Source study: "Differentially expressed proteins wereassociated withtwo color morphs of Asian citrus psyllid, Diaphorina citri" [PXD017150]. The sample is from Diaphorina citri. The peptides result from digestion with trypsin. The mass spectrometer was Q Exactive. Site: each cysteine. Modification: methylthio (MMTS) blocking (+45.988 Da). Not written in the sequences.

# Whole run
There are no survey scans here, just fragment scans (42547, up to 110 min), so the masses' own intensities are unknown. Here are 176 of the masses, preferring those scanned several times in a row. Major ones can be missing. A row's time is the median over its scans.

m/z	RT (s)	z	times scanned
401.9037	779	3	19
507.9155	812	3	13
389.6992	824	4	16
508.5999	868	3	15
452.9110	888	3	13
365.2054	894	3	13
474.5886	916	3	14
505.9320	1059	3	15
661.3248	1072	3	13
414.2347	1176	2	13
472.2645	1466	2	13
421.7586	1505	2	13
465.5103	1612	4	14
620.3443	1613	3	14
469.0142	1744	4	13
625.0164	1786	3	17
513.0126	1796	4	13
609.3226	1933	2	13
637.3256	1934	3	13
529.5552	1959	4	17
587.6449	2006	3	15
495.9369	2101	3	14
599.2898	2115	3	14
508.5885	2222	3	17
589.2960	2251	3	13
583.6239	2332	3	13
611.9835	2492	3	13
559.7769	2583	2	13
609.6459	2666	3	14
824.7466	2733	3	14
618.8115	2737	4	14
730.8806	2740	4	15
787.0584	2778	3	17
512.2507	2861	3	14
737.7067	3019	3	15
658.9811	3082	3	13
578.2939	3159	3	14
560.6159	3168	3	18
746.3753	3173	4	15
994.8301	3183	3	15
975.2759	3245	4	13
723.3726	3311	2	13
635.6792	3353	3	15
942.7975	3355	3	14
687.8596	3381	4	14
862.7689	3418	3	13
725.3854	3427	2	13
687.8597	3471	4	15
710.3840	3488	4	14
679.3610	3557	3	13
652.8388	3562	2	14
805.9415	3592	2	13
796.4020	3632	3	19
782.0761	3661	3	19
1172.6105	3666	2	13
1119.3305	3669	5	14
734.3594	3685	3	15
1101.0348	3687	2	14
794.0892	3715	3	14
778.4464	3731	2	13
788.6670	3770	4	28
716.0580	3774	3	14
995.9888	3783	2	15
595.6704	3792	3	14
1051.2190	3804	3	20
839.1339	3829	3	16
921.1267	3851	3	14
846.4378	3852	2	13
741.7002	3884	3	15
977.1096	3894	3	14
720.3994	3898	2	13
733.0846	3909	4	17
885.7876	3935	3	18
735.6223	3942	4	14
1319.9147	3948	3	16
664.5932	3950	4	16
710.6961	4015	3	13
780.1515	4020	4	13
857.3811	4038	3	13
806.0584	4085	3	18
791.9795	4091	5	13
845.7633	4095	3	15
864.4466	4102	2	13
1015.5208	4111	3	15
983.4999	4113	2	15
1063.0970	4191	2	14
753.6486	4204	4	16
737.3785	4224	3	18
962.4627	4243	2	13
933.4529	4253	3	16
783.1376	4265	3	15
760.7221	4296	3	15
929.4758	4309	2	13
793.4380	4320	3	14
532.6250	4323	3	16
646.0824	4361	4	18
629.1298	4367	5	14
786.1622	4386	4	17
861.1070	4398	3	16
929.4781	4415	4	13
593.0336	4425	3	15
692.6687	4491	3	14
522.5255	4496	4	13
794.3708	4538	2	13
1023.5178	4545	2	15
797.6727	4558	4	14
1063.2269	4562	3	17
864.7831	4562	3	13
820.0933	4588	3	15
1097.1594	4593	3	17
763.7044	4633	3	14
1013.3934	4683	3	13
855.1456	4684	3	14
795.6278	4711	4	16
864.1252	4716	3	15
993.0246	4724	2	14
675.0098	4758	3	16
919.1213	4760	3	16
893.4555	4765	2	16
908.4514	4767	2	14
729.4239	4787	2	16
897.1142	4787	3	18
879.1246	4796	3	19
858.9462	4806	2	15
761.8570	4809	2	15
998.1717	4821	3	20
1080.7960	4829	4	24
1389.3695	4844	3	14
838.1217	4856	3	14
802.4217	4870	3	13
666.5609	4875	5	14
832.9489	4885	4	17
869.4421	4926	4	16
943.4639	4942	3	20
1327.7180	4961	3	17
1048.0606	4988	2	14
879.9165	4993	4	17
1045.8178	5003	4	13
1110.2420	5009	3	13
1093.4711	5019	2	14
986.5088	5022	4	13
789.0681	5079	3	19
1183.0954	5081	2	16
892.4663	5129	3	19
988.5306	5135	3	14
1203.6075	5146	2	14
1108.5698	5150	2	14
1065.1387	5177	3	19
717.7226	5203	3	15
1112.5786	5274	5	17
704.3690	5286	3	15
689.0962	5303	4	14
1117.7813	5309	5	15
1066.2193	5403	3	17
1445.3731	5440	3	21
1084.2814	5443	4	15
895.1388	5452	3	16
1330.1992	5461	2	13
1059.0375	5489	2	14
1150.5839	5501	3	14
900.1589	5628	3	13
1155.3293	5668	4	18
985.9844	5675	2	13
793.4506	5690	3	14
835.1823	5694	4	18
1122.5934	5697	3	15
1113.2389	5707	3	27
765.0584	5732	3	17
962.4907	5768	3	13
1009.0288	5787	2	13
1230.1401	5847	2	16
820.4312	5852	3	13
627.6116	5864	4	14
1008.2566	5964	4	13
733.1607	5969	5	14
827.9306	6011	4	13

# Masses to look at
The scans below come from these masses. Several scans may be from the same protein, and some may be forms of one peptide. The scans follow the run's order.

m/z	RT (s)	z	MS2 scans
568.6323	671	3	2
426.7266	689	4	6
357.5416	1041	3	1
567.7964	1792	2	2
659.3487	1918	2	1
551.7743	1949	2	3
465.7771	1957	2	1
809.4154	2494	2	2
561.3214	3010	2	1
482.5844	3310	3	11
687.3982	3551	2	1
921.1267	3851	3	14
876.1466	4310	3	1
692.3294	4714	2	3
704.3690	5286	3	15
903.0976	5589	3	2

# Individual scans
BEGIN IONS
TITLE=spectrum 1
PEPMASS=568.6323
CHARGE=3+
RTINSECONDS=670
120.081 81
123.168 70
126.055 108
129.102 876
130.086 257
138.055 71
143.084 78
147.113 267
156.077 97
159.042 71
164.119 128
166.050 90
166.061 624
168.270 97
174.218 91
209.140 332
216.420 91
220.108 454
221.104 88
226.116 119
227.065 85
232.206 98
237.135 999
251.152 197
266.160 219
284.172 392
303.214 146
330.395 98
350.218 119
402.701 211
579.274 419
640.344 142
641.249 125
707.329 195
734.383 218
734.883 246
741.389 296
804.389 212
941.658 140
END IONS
Ions assigned:
  147.113 y_1
  284.172 y_2
  640.344 y_5
  741.389 y_6
  734.383 y_12^2
  237.135 b_2
  350.218 b_3
  129.102 y_1-18
  130.086 y_1-17
  266.160 y_2-18
  209.140 a_2
  734.883 y_12^2 M+1
Best candidate: VHLDKNQQTNIEHK, good

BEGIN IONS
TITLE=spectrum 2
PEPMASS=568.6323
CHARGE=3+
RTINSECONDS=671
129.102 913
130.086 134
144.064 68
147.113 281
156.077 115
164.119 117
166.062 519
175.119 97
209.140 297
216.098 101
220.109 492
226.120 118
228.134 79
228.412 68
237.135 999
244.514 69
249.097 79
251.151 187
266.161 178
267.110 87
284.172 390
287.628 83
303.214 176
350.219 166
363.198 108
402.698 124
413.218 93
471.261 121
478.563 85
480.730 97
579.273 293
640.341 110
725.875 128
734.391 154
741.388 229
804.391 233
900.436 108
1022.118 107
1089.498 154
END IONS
Same precursor as scan 1 and at about the same time. Shared peaks include that scan's b_2, b_3, y_1, y_2, y_5 and y_6.
Ions assigned:
  147.113 y_1
  284.172 y_2
  413.218 y_3
  640.341 y_5
  741.388 y_6
  237.135 b_2
  350.219 b_3
  129.102 y_1-18
  130.086 y_1-17
  266.161 y_2-18
  725.875 y_12-17^2
  209.140 a_2
Best candidate: VHLDKNQQTNIEHK, firm
Apparently also in the isolation window: TKFTHGNNPQSETSR [z=3] - y_1 175.119, y_3 363.198, y_5 579.273, b_8 900.436, y_10 1089.498

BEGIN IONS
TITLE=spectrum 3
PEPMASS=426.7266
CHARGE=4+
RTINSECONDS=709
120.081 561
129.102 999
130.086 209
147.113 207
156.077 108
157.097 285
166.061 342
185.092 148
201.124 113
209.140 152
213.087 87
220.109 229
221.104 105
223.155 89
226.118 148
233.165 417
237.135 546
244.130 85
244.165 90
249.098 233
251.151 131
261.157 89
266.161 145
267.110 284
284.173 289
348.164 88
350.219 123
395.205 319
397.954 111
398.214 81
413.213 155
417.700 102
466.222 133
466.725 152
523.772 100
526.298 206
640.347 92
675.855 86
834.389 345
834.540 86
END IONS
The same neutral mass as scan 1, at another charge. Shared peaks include that scan's b_2, b_3, y_1, y_2 and y_5.
Ions assigned:
  147.113 y_1
  284.173 y_2
  413.213 y_3
  526.298 y_4
  640.347 y_5
  237.135 b_2
  350.219 b_3
  129.102 y_1-18
  130.086 y_1-17
  266.161 y_2-18
  395.205 y_3-18
  523.772 b_9-18^2
  209.140 a_2
Best candidate: VHLDKNQQTNIEHK, firm

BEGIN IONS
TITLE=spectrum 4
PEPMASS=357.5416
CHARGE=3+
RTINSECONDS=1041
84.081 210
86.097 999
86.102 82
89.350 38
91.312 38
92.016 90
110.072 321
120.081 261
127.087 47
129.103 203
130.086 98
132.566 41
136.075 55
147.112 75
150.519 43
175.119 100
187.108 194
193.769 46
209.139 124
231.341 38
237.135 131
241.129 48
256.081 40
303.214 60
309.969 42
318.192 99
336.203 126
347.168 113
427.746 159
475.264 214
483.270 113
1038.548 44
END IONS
Ions assigned:
  147.112 y_1
  303.214 y_2
  475.264 y_4
  237.135 b_2
  336.203 b_3
  483.270 b_4
  129.103 y_1-18
  130.086 y_1-17
  318.192 b_3-18
  209.139 a_2
  84.081 immonium K-17
  86.097 immonium L/I
  110.072 immonium H
  120.081 immonium F
Best candidate: HVVFIGDRK, firm

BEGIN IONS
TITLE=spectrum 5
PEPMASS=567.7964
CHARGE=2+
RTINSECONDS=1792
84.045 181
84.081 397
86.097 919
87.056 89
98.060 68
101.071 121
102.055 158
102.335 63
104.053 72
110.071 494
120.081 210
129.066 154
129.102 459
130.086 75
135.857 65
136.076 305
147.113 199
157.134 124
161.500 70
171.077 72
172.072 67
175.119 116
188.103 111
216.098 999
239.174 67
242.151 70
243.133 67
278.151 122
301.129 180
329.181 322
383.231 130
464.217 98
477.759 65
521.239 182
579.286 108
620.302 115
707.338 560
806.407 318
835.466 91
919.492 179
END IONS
Ions assigned:
  147.113 y_1
  278.151 y_2
  464.217 y_4
  521.239 y_5
  620.302 y_6
  707.338 y_7
  806.407 y_8
  919.492 y_9
  216.098 b_2
  329.181 b_3
  129.102 y_1-18
  130.086 y_1-17
  188.103 a_2
  84.045 immonium E-18
  84.081 immonium K-17
  86.097 immonium L/I
  87.056 immonium N
  102.055 immonium E
  104.053 immonium M
Best candidate: TNLVSVGGEMK, firm

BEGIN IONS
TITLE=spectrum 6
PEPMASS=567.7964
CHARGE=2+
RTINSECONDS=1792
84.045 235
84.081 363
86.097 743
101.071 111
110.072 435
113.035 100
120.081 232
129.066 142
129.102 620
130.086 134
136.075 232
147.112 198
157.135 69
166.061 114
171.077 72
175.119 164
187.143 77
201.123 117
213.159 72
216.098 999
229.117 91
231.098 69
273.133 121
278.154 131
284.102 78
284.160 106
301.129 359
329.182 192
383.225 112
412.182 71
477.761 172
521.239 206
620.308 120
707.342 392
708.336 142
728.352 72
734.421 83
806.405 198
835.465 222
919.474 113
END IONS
The same precursor as scan 5 and at about the same time. The peaks in common include that scan's b_2, b_3, y_1, y_2, y_5, y_6, y_7 and y_8.
Ions assigned:
  147.112 y_1
  278.154 y_2
  521.239 y_5
  620.308 y_6
  707.342 y_7
  806.405 y_8
  216.098 b_2
  329.182 b_3
  129.102 y_1-18
  130.086 y_1-17
  213.159 int. LV
  84.045 immonium E-18
  84.081 immonium K-17
  86.097 immonium L/I
Best candidate: TNLVSVGGEMK, firm

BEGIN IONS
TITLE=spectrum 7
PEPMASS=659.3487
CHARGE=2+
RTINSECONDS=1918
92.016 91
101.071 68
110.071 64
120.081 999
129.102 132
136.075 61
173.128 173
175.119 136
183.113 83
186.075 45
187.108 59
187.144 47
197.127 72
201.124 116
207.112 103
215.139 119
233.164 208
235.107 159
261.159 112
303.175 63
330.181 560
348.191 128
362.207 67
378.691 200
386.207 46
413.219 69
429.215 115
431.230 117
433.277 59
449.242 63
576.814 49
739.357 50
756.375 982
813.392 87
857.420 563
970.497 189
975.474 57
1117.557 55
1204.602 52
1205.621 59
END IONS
Ions assigned:
  175.119 y_1
  303.175 y_2
  431.230 y_3
  756.375 y_6
  378.691 y_6^2
  857.420 y_7
  429.215 y_7^2
  970.497 y_8
  1117.557 y_9
  1204.602 y_10
  201.124 b_2
  348.191 b_3
  739.357 y_6-17
  183.113 b_2-18
  330.181 b_3-18
  173.128 a_2
  187.144 int. IT-28
  197.127 int. IT-18
  207.112 int. SF-28
  215.139 int. IT
  233.164 int. FI-28
  235.107 int. SF
  261.159 int. FI
  362.207 int. FIT
  449.242 int. SFIT
  101.071 immonium Q
  120.081 immonium F
Best candidate: ISFITPNNQQR, firm

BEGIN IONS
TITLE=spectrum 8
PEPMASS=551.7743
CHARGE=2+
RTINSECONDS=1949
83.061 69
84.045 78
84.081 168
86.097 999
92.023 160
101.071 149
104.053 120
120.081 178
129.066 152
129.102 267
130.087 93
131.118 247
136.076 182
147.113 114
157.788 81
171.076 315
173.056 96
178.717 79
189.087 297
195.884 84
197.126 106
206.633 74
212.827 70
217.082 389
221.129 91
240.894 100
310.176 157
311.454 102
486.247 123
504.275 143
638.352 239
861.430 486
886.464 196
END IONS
Ions assigned:
  147.113 y_1
  310.176 y_2
  638.352 y_5
  886.464 y_7
  217.082 b_2
  129.102 y_1-18
  130.087 y_1-17
  189.087 a_2
  84.045 immonium Q-17
  84.081 immonium K-17
  86.097 immonium L/I
  101.071 immonium Q
  120.081 immonium F
  136.076 immonium Y
Best candidate: TDTFSQIYK, firm

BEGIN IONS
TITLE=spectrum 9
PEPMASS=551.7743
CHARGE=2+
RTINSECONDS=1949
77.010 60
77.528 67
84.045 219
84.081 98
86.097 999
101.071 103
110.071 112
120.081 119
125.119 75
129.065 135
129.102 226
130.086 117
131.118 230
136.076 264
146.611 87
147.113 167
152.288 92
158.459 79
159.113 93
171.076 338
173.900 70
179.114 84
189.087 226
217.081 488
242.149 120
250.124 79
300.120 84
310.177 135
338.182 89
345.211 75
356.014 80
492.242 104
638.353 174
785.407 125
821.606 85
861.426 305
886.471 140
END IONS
Same precursor as scan 8 and at about the same time. Shared peaks include that scan's b_2, y_1, y_2, y_5 and y_7.
Ions assigned:
  147.113 y_1
  310.177 y_2
  638.353 y_5
  785.407 y_6
  886.471 y_7
  217.081 b_2
  129.102 y_1-18
  130.086 y_1-17
  492.242 y_8-18^2
  300.120 b_3-18
  189.087 a_2
  242.149 int. QI
  84.045 immonium Q-17
  84.081 immonium K-17
  86.097 immonium L/I
  101.071 immonium Q
  120.081 immonium F
  136.076 immonium Y
Best candidate: TDTFSQIYK, firm

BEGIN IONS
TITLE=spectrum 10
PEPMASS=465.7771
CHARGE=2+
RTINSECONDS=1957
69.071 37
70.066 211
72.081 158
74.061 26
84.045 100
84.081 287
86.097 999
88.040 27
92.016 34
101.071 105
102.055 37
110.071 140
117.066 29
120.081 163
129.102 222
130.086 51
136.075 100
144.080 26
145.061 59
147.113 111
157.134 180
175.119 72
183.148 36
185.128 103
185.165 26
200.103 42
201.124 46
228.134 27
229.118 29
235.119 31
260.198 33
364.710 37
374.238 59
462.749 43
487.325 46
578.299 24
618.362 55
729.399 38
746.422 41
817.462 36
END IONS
Ions assigned:
  147.113 y_1
  260.198 y_2
  374.238 y_3
  487.325 y_4
  618.362 y_5
  746.422 y_6
  817.462 y_7
  185.128 b_2
  129.102 y_1-18
  130.086 y_1-17
  729.399 y_6-17
  157.134 a_2
  200.103 int. AQ
  228.134 int. LN
  84.045 immonium Q-17
  84.081 immonium K-17
  86.097 immonium L/I
  101.071 immonium Q
Best candidate: IAQMLNIK, firm

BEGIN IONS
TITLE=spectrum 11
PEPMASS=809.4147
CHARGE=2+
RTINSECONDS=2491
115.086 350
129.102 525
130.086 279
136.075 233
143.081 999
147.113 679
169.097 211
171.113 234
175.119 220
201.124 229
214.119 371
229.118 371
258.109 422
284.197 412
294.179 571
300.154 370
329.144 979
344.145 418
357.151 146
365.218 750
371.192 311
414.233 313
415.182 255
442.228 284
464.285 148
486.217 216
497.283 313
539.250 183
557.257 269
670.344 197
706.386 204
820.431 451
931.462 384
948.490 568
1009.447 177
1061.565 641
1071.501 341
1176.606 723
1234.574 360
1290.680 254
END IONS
Ions assigned:
  147.113 y_1
  294.179 y_2
  365.218 y_3
  464.285 y_4
  706.386 y_6
  820.431 y_7
  948.490 y_8
  1061.565 y_9
  1176.606 y_10
  143.081 b_2
  214.119 b_3
  329.144 b_4
  442.228 b_5
  557.257 b_6
  670.344 b_7
  129.102 y_1-18
  130.086 y_1-17
  931.462 y_8-17
  539.250 b_6-18
  1009.447 b_10-17
  115.086 a_2
  414.233 a_5
  171.113 int. VA
  201.124 int. DL-28
  229.118 int. DL
  258.109 int. AAD
  300.154 int. ADL
  344.145 int. DLD
  357.151 int. QNN
  371.192 int. AADL
  415.182 int. ADLD
Best candidate: AAADLDLQNNQVAFK, firm

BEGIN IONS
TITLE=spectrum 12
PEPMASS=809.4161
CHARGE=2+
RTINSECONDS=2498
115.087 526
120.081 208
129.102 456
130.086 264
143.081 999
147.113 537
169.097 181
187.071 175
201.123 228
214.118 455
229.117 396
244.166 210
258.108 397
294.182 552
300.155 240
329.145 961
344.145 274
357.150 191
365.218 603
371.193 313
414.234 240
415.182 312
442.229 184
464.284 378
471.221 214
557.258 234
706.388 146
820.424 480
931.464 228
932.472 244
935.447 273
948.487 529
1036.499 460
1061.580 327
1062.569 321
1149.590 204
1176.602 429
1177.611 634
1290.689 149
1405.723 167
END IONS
The same precursor as scan 11 and at about the same time. Recurring here: that scan's y_2, y_3, y_4, y_6, y_7, y_8, y_9 and y_10.
Ions assigned:
  147.113 y_1
  294.182 y_2
  365.218 y_3
  464.284 y_4
  706.388 y_6
  820.424 y_7
  948.487 y_8
  1061.580 y_9
  1176.602 y_10
  143.081 b_2
  214.118 b_3
  329.145 b_4
  442.229 b_5
  557.258 b_6
  129.102 y_1-18
  130.086 y_1-17
  931.464 y_8-17
  115.087 a_2
  414.234 a_5
  187.071 int. AD
  201.123 int. DL-28
  229.117 int. DL
  258.108 int. AAD
  300.155 int. ADL
  344.145 int. DLD
  357.150 int. QNN
  371.193 int. AADL
  415.182 int. ADLD
  471.221 int. DLQN
  120.081 immonium F
  932.472 y_8-17 M+1
Best candidate: AAADLDLQNNQVAFK, firm

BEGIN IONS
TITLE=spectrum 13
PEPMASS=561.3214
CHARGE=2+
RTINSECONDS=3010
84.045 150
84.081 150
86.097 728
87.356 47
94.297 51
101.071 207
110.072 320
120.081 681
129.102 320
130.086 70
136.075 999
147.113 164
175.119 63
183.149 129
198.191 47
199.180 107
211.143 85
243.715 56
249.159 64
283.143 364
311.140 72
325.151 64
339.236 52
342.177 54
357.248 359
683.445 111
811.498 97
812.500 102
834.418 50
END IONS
Ions assigned:
  147.113 y_1
  357.248 y_3
  683.445 y_6
  811.498 y_7
  311.140 b_2
  129.102 y_1-18
  130.086 y_1-17
  339.236 y_3-18
  283.143 a_2
  183.149 int. IP-28
  211.143 int. IP
  342.177 int. QVN
  84.045 immonium Q-17
  84.081 immonium K-17
  86.097 immonium L/I
  101.071 immonium Q
  120.081 immonium F
  136.075 immonium Y
Best candidate: YFQVNIPIK, firm

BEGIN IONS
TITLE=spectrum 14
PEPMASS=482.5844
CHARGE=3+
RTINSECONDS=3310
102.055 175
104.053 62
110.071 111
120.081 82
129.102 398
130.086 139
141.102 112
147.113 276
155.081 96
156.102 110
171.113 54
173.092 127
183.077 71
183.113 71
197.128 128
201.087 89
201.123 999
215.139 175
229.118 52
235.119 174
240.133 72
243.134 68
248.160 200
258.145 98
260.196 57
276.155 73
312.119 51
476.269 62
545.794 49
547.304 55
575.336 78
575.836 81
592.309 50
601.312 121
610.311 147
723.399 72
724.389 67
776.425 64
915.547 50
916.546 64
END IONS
Ions assigned: no ion series assigned
Best candidate: no reliable match

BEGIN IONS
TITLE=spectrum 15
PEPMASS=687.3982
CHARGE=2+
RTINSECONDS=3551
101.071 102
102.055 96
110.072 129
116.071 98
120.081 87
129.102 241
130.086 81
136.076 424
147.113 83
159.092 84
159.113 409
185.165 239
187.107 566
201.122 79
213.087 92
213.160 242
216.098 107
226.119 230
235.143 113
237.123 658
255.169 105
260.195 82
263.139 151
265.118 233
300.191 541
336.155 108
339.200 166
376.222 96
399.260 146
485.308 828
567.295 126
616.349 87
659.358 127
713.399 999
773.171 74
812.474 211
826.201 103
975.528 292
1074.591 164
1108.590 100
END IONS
Ions assigned:
  147.113 y_1
  260.195 y_2
  485.308 y_4
  616.349 y_5
  713.399 y_6
  812.474 y_7
  975.528 y_8
  1074.591 y_9
  187.107 b_2
  300.191 b_3
  399.260 b_4
  129.102 y_1-18
  130.086 y_1-17
  159.113 a_2
  185.165 int. VI-28
  213.160 int. VI
  226.119 int. PQ
  235.143 int. VY-28
  263.139 int. VY
  339.200 int. PQL
  376.222 int. IVY
  567.295 int. PMPQL
  101.071 immonium Q
  136.076 immonium Y
Best candidate: SVIVYVPMPQLK, firm

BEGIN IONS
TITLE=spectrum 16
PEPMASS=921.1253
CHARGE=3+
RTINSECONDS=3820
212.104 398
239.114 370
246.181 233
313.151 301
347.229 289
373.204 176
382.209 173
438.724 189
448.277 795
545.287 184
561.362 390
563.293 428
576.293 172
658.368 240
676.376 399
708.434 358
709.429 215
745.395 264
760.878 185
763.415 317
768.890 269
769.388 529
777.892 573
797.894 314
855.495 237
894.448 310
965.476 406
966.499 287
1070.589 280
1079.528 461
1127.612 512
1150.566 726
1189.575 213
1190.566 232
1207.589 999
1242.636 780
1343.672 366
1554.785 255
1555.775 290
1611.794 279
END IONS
Ions assigned: no ion series assigned
Best candidate: no confident match

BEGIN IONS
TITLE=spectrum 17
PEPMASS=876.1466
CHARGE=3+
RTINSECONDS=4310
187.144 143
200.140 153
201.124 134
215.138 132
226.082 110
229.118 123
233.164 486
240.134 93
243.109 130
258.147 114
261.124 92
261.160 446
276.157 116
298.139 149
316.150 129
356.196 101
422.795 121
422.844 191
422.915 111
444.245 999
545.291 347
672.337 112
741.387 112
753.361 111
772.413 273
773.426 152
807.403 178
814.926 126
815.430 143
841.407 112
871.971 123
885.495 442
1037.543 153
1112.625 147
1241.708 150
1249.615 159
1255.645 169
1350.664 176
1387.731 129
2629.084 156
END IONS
Ions assigned:
  276.157 y_2
  444.245 y_4
  545.291 y_5
  772.413 y_7
  885.495 y_8
  1112.625 y_10
  261.160 b_2
  814.926 b_14^2
  258.147 y_2-18
  1255.645 b_11-18
  233.164 a_2
  187.144 int. TI-28
  215.138 int. TI
  243.109 int. QN
  261.124 int. PY
  298.139 int. PAE
  815.430 b_14^2 M+1
Best candidate: IFIATQHPYTTIQNILNLTPAEK, good

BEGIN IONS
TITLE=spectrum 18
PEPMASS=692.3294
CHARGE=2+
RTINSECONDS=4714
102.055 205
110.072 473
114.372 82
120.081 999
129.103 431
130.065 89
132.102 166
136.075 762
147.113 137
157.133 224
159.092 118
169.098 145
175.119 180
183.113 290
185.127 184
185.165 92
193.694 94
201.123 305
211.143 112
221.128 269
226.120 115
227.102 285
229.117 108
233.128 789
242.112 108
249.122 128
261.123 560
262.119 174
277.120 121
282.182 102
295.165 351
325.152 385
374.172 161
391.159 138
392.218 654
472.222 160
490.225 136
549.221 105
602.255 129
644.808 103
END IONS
Ions assigned:
  132.102 y_1
  295.165 y_2
  392.218 y_3
  229.117 b_2
  490.225 b_4
  325.152 b_3-18
  472.222 b_4-18
  102.055 a_1
  201.123 a_2
  227.102 int. PE
  233.128 int. PY-28
  261.123 int. PY
  262.119 int. NF
  374.172 int. EFP
  391.159 int. NFE
  120.081 immonium F
  136.075 immonium Y
Best candidate: EVNFEFPEPYL, firm

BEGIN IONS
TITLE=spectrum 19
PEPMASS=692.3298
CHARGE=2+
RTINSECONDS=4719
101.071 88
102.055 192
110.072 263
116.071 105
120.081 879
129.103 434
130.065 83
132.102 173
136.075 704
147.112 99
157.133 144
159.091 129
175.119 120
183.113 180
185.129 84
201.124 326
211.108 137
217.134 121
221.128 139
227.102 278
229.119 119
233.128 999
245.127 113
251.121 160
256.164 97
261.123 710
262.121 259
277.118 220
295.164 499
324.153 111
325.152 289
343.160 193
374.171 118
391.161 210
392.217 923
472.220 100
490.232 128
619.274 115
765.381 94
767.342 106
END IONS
Same precursor as scan 18 and at about the same time. The peaks in common include that scan's b_2, b_4, y_1, y_2 and y_3.
Ions assigned:
  132.102 y_1
  295.164 y_2
  392.217 y_3
  765.381 y_6
  229.119 b_2
  343.160 b_3
  490.232 b_4
  619.274 b_5
  211.108 b_2-18
  325.152 b_3-18
  472.220 b_4-18
  102.055 a_1
  201.124 a_2
  217.134 int. FP-28
  227.102 int. PE
  233.128 int. PY-28
  245.127 int. FP
  261.123 int. PY
  262.121 int. NF
  277.118 int. FE
  324.153 int. PEP
  374.171 int. EFP
  391.161 int. NFE
  120.081 immonium F
  136.075 immonium Y
Best candidate: EVNFEFPEPYL, firm

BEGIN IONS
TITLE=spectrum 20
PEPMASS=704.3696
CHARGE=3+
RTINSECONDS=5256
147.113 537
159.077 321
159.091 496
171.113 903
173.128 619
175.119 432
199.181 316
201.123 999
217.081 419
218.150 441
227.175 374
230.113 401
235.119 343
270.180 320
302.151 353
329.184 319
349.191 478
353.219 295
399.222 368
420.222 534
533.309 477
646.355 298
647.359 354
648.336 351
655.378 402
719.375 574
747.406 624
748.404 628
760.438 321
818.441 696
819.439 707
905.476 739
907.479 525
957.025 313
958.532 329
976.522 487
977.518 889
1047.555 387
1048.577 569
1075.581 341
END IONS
Ions assigned: no ion series assigned
Best candidate: none found

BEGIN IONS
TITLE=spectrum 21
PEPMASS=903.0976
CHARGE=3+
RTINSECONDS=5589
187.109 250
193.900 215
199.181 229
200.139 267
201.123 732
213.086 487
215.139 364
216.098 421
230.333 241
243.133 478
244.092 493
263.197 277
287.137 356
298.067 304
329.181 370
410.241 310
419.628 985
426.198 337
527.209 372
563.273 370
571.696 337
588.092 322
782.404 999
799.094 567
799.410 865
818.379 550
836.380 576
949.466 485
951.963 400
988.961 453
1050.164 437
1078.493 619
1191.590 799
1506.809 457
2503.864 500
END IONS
Ions assigned:
  836.380 y_7
  949.466 y_8
  1191.590 y_10
  244.092 b_3
  527.209 b_6
  216.098 a_3
  287.137 int. SQA
  329.181 int. ISQ
Best candidate: GGEPDAFENSISQALLELEMNSDLK, good

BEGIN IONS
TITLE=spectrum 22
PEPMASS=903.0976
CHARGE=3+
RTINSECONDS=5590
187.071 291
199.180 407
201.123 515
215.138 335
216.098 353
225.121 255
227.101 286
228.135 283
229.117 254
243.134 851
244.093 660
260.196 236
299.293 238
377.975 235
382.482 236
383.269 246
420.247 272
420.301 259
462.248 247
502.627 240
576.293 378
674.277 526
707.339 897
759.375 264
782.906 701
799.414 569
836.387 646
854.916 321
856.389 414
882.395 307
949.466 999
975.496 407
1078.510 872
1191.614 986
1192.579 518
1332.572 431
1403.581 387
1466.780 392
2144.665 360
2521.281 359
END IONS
Same precursor as scan 21 and at about the same time. Shared peaks include scan 21's b_3, y_7 and y_8.
Ions assigned:
  260.196 y_2
  462.248 y_4
  576.293 y_5
  707.339 y_6
  836.387 y_7
  949.466 y_8
  1078.510 y_9
  244.093 b_3
  674.277 b_7
  1332.572 b_13
  216.098 a_3
  187.071 int. GE
  201.123 int. SI
  215.138 int. LE-28
  225.121 int. LE-18
  227.101 int. EP
  229.117 int. DL
  243.134 int. LE
Best candidate: GGEPDAFENSISQALLELEMNSDLK, firm

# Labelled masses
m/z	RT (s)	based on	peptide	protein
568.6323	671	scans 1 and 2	VHLDKNQQTNIEHK	40S ribosomal protein S7 (Q0PXV1)
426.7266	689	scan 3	VHLDKNQQTNIEHK	40S ribosomal protein S7 (Q0PXV1)
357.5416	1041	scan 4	HVVFIGDRK	40S ribosomal protein S7 (Q0PXV1)
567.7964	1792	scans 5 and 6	TNLVSVGGEMK	Vitellogenin-like (A0A1S4ERJ7)
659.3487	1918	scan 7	ISFITPNNQQR	Vitellogenin-like (A0A1S4ERJ7)
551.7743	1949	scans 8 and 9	TDTFSQIYK	40S ribosomal protein S7 (Q0PXV1)
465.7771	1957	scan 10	IAQMLNIK	Vitellogenin-like (A0A1S4ERJ7)
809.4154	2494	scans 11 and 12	AAADLDLQNNQVAFK	Vitellogenin-like (A0A1S4ERJ7)
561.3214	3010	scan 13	YFQVNIPIK	Vitellogenin-like (A0A1S4ERJ7)
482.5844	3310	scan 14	not assigned	-
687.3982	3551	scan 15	SVIVYVPMPQLK	40S ribosomal protein S7 (Q0PXV1)
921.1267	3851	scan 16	not assigned	-
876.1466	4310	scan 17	IFIATQHPYTTIQNILNLTPAEK	Vitellogenin-like (A0A1S4ERJ7)
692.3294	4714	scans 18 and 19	EVNFEFPEPYL	40S ribosomal protein S7 (Q0PXV1)
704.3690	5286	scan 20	not assigned	-
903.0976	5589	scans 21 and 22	GGEPDAFENSISQALLELEMNSDLK	40S ribosomal protein S7 (Q0PXV1)

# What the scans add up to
- Scans 1, 2, 3, 4, 8, 9, 15, 18, 19, 21 and 22: 6 peptides of 40S ribosomal protein S7 (LOC103524175, Q0PXV1). These scans cover residues 12-36, 57-68, 89-97, 154-176 and 182-192 of its 192 residues.
- Scans 5, 6, 7, 10, 11, 12, 13 and 17: 6 peptides of Vitellogenin-like (LOC103523837, A0A1S4ERJ7). These scans cover residues 42-49, 128-138, 177-187, 195-218 and 230-252 of its 579 residues.